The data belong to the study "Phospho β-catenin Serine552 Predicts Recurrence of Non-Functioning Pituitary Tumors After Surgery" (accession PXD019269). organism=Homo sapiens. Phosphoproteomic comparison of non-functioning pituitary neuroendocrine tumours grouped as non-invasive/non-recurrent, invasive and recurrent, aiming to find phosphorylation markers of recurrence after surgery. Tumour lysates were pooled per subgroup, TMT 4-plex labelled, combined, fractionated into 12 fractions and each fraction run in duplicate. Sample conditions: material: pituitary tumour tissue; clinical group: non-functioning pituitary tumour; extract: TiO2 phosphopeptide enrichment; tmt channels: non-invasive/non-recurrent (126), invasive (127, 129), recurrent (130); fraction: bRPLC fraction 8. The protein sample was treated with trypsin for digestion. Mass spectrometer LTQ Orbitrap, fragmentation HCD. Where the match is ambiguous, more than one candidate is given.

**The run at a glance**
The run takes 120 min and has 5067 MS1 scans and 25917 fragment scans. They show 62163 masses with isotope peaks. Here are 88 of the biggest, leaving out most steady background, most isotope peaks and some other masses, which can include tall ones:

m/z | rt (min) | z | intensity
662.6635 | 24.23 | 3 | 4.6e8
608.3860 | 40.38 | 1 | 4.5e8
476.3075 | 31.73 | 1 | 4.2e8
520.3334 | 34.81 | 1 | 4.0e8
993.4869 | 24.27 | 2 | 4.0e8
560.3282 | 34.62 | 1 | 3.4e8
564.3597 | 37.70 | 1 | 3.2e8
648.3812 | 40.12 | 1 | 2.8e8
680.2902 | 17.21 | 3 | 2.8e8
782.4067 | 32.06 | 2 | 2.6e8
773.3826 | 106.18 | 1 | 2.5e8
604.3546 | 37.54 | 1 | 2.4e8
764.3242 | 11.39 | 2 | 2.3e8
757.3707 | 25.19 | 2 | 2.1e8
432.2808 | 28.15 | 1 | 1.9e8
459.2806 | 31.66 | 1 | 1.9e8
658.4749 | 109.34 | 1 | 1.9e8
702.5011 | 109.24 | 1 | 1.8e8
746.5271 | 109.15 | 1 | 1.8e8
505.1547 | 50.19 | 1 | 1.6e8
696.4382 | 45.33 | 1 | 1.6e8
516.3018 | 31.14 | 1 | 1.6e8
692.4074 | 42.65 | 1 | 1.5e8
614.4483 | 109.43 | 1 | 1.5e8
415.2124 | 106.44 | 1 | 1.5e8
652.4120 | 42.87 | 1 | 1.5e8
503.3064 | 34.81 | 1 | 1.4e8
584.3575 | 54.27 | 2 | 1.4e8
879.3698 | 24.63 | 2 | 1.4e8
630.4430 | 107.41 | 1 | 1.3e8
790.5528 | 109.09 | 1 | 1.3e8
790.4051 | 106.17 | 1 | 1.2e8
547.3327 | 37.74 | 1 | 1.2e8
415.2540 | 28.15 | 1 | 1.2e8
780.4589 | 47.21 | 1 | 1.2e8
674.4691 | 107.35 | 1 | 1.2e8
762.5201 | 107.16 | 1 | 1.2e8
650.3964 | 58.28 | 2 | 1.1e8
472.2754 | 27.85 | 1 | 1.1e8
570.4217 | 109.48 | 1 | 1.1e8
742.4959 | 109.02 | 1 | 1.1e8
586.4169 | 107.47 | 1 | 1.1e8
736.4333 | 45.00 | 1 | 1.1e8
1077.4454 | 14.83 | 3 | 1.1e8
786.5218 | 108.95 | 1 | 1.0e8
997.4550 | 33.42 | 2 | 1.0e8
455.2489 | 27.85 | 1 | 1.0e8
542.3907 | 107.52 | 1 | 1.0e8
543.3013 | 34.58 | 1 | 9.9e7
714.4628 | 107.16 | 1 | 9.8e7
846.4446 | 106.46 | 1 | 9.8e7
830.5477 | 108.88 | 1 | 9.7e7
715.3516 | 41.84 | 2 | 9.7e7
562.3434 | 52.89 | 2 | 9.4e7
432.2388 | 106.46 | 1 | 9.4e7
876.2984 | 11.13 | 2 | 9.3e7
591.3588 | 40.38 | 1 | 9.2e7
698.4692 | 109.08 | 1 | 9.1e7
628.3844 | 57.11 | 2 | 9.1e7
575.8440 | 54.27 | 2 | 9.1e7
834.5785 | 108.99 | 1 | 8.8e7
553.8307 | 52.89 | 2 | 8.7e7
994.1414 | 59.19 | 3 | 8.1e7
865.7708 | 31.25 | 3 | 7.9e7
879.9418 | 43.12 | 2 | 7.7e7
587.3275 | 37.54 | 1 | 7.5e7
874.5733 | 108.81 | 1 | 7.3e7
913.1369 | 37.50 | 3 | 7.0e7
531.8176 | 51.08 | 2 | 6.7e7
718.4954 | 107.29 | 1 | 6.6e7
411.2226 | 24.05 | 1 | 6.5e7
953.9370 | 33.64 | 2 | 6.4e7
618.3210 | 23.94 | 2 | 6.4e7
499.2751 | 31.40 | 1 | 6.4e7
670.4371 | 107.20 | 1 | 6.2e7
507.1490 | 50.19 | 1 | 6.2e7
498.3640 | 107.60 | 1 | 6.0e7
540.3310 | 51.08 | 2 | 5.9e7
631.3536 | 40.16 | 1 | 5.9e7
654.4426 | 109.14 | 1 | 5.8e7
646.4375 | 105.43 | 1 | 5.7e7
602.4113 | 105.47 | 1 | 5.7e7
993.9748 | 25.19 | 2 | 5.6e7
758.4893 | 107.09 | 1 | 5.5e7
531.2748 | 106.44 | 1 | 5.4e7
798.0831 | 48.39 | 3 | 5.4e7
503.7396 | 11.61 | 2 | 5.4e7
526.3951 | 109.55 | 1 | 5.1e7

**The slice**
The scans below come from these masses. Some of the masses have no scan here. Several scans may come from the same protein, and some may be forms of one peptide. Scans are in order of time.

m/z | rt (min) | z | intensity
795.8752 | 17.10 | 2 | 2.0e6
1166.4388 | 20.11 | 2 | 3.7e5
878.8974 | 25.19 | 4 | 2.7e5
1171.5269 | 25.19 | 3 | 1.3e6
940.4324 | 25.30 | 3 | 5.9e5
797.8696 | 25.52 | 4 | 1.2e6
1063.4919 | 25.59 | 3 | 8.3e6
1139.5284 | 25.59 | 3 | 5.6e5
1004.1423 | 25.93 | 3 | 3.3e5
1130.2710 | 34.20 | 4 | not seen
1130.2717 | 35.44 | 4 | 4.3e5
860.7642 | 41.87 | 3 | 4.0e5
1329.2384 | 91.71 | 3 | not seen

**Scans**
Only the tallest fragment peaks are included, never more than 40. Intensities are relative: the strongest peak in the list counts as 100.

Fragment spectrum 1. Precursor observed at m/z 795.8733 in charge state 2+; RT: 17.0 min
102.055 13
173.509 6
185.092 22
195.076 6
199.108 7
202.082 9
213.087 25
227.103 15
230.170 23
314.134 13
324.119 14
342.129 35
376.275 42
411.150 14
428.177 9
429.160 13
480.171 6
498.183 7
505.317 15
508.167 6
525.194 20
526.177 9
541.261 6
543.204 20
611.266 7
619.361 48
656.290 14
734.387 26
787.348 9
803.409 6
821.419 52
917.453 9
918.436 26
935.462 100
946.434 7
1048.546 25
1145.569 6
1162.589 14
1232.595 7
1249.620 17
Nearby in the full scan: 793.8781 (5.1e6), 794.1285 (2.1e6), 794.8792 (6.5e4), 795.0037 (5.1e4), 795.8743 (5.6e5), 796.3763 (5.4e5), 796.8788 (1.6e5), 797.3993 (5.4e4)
Candidate: DPESNINSDNEK(tmt)
Est. probability: 99%
Source protein: ATP-dependent DNA/RNA helicase DHX36 (DHX36, Q9H2U1)
Interpreted peaks:
y1: 376.275
y2: 505.317
y3: 619.361
y4: 734.387
y5: 821.419
y6: 935.462
y7: 1048.546
y8: 1162.589
y9: 1249.620
b2: 213.087
b3: 342.129
b4: 429.160
b5: 543.204
b6: 656.290
y5-H2O: 803.409
y6-H2O: 917.453
y6-NH3: 918.436
y8-NH3: 1145.569
y9-NH3: 1232.595
b2-H2O: 195.076
b3-H2O: 324.119
b4-H2O: 411.150
b5-H2O: 525.194
b5-NH3: 526.177
a2: 185.092
a3: 314.134
internal PE-CO: 199.108
internal SN: 202.082
internal PE: 227.103
internal PESN: 428.177
internal PESNI: 541.261
imm(E): 102.055
whole tag: 230.170

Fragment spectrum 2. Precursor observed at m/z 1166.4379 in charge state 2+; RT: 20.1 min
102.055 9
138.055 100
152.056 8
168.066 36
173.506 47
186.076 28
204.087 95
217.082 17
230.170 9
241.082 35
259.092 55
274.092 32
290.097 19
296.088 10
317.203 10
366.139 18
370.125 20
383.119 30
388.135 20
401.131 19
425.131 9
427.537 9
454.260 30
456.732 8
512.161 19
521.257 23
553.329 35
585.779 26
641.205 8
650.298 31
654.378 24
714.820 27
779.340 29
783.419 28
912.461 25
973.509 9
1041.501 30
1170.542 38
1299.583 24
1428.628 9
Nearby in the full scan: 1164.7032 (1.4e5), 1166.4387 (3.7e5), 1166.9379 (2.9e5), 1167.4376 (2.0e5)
Candidate: (tmt)-SHVTEEEEEEEEEES(ph)DS
Est. probability: 75%
Next best: (tmt)-SHVTEEEEEEEEEESDS(ph) - 20%
Localization is not certain.
Source protein: snRNA-activating protein complex subunit 5 (SNAPC5, O75971)
Interpreted peaks for the leading candidate:
b1: 317.203
b2: 454.260
b3: 553.329
b4: 654.378
b5: 783.419
b6: 912.461
b7: 1041.501
b8: 1170.542
b8^2+: 585.779
b9: 1299.583
b9^2+: 650.298
b10: 1428.628
b10^2+: 714.820
b11^2+: 779.340
y3-H3PO4: 290.097
internal EEE-H2O: 370.125
internal EEE: 388.135
imm(E): 102.055
whole tag: 230.170

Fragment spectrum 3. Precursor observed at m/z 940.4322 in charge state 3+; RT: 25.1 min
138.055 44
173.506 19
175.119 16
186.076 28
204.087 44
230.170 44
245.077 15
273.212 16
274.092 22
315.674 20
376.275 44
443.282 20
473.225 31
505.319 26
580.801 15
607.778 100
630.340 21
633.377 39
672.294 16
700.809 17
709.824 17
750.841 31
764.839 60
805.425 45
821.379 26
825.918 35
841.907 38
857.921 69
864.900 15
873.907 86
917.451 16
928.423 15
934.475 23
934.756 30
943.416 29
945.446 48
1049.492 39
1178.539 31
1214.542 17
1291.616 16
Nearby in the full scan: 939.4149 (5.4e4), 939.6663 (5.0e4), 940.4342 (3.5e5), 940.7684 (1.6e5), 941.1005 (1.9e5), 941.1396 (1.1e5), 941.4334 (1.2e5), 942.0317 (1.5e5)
Candidate: (tmt)-REDEGEPGDEGQLEDEGN(deam)QEK(tmt)
Est. probability: 95%
Source protein: Transcription elongation factor A protein-like 5 (TCEAL5, Q5H9L2)
Interpreted peaks:
y1: 376.275
y2: 505.319
y3: 633.377
y5: 805.425
y6: 934.475
y7: 1049.492
y8: 1178.539
y9: 1291.616
b3: 630.340
b3^2+: 315.674
b6: 945.446
b6^2+: 473.225
b9: 1214.542
b9^2+: 607.778
b10^2+: 672.294
b11^2+: 700.809
b12^2+: 764.839
b13^2+: 821.379
b15^2+: 943.416
b6-NH3: 928.423
a6: 917.451
p-NH3^3+: 934.756
internal ED: 245.077
whole tag: 230.170

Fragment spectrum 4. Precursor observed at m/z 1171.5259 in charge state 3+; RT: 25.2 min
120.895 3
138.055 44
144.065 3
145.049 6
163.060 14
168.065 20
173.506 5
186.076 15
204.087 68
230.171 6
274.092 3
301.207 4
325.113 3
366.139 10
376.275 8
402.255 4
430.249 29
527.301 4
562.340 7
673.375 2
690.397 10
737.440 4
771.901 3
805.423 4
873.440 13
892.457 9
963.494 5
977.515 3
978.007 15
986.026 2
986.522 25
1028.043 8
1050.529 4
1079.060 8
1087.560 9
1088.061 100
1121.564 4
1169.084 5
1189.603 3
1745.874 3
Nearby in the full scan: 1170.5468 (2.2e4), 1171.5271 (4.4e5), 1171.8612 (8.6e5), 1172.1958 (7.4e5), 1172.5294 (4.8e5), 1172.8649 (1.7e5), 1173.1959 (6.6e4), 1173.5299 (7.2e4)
Candidate: (tmt)-AEPPLN(HexNAc2Hex7)ASASDQGEK(tmt)
Est. probability: 90%
Source protein: Hypoxia up-regulated protein 1 (HYOU1, Q9Y4L1)
Interpreted peaks:
y1: 376.275
y3: 562.340
y4: 690.397
y5: 805.423
y6: 892.457
y7: 963.494
y8: 1050.529
y9: 1121.564
y13^2+: 771.901
b1: 301.207
b2: 430.249
b3: 527.301
b5: 737.440
y4-NH3: 673.375
a2: 402.255
oxonium HexNAc fragment: 138.055
oxonium HexNAc fragment: 144.065
oxonium HexNAc-2H2O: 168.065
oxonium HexNAc-H2O: 186.076
oxonium HexNAc: 204.087
oxonium HexHexNAc: 366.139
Y0^2+: 986.522
Y1^2+: 1088.061
Y2^2+: 1189.603
whole tag: 230.171

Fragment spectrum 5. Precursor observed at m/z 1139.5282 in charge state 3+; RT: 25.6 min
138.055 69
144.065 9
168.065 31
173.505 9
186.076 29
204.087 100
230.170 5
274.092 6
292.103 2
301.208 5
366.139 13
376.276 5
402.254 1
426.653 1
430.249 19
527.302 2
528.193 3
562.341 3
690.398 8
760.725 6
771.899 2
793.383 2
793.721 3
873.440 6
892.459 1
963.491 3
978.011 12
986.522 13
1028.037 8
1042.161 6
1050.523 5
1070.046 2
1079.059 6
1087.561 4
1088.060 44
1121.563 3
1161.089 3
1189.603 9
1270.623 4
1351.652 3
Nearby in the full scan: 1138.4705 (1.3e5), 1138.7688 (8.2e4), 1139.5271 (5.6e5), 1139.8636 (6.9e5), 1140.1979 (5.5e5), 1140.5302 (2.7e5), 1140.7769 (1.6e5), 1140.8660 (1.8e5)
Candidate: (tmt)-AEPPLNASASDQGEK(tmt), glycosylated (about 1445 Da of glycan, composition uncertain)
Est. probability: 90%
Source protein: Hypoxia up-regulated protein 1 (HYOU1, Q9Y4L1)
Interpreted peaks:
y1: 376.276
y3: 562.341
y4: 690.398
y6: 892.459
y7: 963.491
y8: 1050.523
y9: 1121.563
y13^2+: 771.899
b1: 301.208
b2: 430.249
b3: 527.302
a2: 402.254
oxonium HexNAc fragment: 138.055
oxonium HexNAc fragment: 144.065
oxonium HexNAc-2H2O: 168.065
oxonium HexNAc-H2O: 186.076
oxonium HexNAc: 204.087
oxonium HexHexNAc: 366.139
oxonium Hex2HexNAc: 528.193
Y0^2+: 986.522
Y1^2+: 1088.060
Y1+Fuc^2+: 1161.089
Y2^2+: 1189.603
Y3^2+: 1270.623
Y4^2+: 1351.652
whole tag: 230.170

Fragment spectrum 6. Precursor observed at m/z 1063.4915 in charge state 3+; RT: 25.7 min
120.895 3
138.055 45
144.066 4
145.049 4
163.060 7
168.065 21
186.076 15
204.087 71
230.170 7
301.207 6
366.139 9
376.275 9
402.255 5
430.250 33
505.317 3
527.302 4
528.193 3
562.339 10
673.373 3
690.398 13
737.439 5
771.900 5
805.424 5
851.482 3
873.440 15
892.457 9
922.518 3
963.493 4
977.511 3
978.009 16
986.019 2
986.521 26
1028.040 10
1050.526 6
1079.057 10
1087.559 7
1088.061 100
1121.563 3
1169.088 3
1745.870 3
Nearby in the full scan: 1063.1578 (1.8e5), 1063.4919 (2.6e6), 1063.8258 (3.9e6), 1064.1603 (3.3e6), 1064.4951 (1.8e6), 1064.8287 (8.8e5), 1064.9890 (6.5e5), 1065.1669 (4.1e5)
Candidate: (tmt)-AEPPLN(HexNAc2Hex5)ASASDQGEK(tmt)
Est. probability: 90%
Source protein: Hypoxia up-regulated protein 1 (HYOU1, Q9Y4L1)
Interpreted peaks:
y1: 376.275
y2: 505.317
y3: 562.339
y4: 690.398
y5: 805.424
y6: 892.457
y7: 963.493
y8: 1050.526
y9: 1121.563
y13^2+: 771.900
b1: 301.207
b2: 430.250
b3: 527.302
b5: 737.439
b6: 851.482
b7: 922.518
y4-NH3: 673.373
a2: 402.255
oxonium HexNAc fragment: 138.055
oxonium HexNAc fragment: 144.066
oxonium HexNAc-2H2O: 168.065
oxonium HexNAc-H2O: 186.076
oxonium HexNAc: 204.087
oxonium HexHexNAc: 366.139
oxonium Hex2HexNAc: 528.193
Y0^2+: 986.521
Y1^2+: 1088.061
whole tag: 230.170

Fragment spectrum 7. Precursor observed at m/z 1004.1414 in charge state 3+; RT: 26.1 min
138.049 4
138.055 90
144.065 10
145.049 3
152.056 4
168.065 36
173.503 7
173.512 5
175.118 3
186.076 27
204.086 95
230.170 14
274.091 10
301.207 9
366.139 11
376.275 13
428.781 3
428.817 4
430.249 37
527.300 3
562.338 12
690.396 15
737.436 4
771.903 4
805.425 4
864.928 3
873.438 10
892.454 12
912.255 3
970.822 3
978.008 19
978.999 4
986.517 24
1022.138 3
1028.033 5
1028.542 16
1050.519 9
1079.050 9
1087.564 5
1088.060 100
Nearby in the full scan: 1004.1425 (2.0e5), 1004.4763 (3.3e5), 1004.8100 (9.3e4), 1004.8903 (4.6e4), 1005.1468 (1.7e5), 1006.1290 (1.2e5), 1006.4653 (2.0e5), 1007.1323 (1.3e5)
Candidate: (tmt)-AEPPLNASASDQGEK(tmt) plus an N-glycan near 1038 Da; its composition is open
Est. probability: 90%
Source protein: Hypoxia up-regulated protein 1 (HYOU1, Q9Y4L1)
Interpreted peaks:
y1: 376.275
y3: 562.338
y4: 690.396
y5: 805.425
y6: 892.454
y8: 1050.519
y13^2+: 771.903
b1: 301.207
b2: 430.249
b3: 527.300
b5: 737.436
oxonium HexNAc fragment: 138.055
oxonium HexNAc fragment: 144.065
oxonium HexNAc-2H2O: 168.065
oxonium HexNAc-H2O: 186.076
oxonium HexNAc: 204.086
oxonium HexHexNAc: 366.139
Y0^2+: 986.517
Y1^2+: 1088.060
whole tag: 230.170

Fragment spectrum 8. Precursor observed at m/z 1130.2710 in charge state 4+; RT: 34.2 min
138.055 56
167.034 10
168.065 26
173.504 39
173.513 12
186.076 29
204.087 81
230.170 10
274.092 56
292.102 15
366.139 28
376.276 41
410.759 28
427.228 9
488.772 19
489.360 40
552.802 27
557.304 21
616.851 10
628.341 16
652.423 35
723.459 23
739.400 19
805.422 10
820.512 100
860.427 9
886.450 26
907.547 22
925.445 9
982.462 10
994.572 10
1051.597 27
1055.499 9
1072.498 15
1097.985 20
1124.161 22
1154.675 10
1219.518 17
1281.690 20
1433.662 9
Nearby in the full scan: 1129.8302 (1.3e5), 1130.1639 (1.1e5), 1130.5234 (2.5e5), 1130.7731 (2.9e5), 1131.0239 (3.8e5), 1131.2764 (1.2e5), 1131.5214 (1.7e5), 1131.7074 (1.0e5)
Candidate: TRNEFVQK(tmt)GEADDEDDDEDGQDNQGTVTEGSSPAYLK(tmt)
Est. probability: 90%
Source protein: Protein polybromo-1 (PBRM1, Q86U86)
Interpreted peaks:
y1: 376.276
y2: 489.360
y3: 652.423
y4: 723.459
y5: 820.512
y5^2+: 410.759
y6: 907.547
y7: 994.572
y8: 1051.597
y10: 1281.690
b8^2+: 616.851
b13^2+: 860.427
b15^2+: 982.462
b19^2+: 1219.518
whole tag: 230.170

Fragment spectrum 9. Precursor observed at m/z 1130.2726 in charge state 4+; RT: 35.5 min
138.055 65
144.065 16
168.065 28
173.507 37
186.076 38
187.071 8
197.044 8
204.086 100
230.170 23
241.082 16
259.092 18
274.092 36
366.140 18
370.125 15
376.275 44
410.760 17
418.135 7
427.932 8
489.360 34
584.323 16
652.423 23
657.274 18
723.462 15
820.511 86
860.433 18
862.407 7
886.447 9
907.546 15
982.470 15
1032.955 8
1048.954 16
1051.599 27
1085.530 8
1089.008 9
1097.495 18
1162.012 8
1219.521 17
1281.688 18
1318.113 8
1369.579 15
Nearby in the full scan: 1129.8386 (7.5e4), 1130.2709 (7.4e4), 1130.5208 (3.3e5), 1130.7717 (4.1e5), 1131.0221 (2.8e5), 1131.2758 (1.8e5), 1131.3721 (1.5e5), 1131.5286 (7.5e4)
Same precursor as scan 8. Shared peaks include scan 8's y2, y3, y4, y5, y5^2+, y6, y8 and y10.
Candidate: TRNEFVQK(tmt)GEADDEDDDEDGQDNQGTVTEGSSPAYLK(tmt)
Est. probability: 90%
Source protein: Protein polybromo-1 (PBRM1, Q86U86)
Interpreted peaks:
y1: 376.275
y2: 489.360
y3: 652.423
y4: 723.462
y5: 820.511
y5^2+: 410.760
y6: 907.546
y8: 1051.599
y10: 1281.688
b13^2+: 860.433
b15^2+: 982.470
b17^2+: 1097.495
b18^2+: 1162.012
b19^2+: 1219.521
b22^2+: 1369.579
internal GE: 187.071
whole tag: 230.170

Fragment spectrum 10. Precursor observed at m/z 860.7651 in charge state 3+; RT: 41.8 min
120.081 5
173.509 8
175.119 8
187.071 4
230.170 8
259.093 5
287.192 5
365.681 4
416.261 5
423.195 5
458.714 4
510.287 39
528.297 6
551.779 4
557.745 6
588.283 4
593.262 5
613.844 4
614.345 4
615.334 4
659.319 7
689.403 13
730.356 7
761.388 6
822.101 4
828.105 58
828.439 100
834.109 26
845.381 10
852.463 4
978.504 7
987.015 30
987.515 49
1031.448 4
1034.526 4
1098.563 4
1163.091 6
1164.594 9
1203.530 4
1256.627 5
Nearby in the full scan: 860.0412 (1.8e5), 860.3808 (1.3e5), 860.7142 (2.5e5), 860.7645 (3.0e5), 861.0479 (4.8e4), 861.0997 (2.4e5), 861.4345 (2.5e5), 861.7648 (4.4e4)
Candidate: (tmt)-GPGS(ph)PPRTPPAPGPPSFEEQLR
Est. probability: 75%
Next best: (tmt)-GPGSPPRT(ph)PPAPGPPSFEEQLR - 10%
Localization is not certain.
Source protein: Ankyrin repeat domain-containing protein 13D (ANKRD13D, Q6ZTN6)
Interpreted peaks for the leading candidate:
y1: 175.119
y3: 416.261
y9^2+: 551.779
y11: 1256.627
y14^2+: 761.388
y18^2+: 987.015
b1: 287.192
y18-NH3^2+: 978.504
y21-H3PO4^2+: 1098.563
b4-H3PO4: 510.287
b11-H3PO4^2+: 613.844
p-H3PO4^3+: 828.105
imm(F): 120.081
whole tag: 230.170
b11-H3PO4^2+ isotope: 614.345
p-H3PO4^3+ isotope: 828.439
y18^2+ isotope: 987.515

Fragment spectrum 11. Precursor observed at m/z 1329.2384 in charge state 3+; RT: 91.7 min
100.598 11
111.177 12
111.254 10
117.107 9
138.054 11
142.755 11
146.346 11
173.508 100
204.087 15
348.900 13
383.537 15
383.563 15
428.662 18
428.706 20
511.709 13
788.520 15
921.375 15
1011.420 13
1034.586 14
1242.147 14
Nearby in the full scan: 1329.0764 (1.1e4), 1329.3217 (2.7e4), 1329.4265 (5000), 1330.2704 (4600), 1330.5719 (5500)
Candidate: no reliable match

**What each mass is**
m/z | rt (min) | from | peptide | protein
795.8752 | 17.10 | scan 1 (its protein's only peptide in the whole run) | DPESNINSDNEK(tmt) | DHX36 (rests on one peptide)
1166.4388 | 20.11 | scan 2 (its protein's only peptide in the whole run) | (tmt)-SHVTEEEEEEEEEES(ph)DS (site uncertain) | SNAPC5 (rests on one peptide)
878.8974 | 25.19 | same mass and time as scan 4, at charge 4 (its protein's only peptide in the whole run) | (tmt)-AEPPLN(HexNAc2Hex7)ASASDQGEK(tmt) | HYOU1 (rests on one peptide)
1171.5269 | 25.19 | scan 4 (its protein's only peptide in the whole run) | (tmt)-AEPPLN(HexNAc2Hex7)ASASDQGEK(tmt) | HYOU1 (rests on one peptide)
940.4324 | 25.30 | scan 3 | (tmt)-REDEGEPGDEGQLEDEGN(deam)QEK(tmt) | TCEAL5
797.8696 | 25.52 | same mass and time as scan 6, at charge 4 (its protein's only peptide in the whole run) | (tmt)-AEPPLN(HexNAc2Hex5)ASASDQGEK(tmt) | HYOU1 (rests on one peptide)
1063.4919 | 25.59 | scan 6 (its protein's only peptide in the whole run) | (tmt)-AEPPLN(HexNAc2Hex5)ASASDQGEK(tmt) | HYOU1 (rests on one peptide)
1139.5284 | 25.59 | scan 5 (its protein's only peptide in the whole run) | (tmt)-AEPPLNASASDQGEK(tmt), glycosylated (about 1445 Da of glycan, composition uncertain) | HYOU1 (rests on one peptide)
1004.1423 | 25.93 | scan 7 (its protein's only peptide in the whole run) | (tmt)-AEPPLNASASDQGEK(tmt) with an N-glycan of about 1038 Da, composition not settled | HYOU1 (rests on one peptide)
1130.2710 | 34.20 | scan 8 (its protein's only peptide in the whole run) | TRNEFVQK(tmt)GEADDEDDDEDGQDNQGTVTEGSSPAYLK(tmt) | PBRM1 (rests on one peptide)
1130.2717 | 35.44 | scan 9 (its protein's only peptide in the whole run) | TRNEFVQK(tmt)GEADDEDDDEDGQDNQGTVTEGSSPAYLK(tmt) | PBRM1 (rests on one peptide)
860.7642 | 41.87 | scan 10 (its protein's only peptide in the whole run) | (tmt)-GPGS(ph)PPRTPPAPGPPSFEEQLR (site uncertain) | ANKRD13D (rests on one peptide)
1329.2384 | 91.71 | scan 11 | unknown | -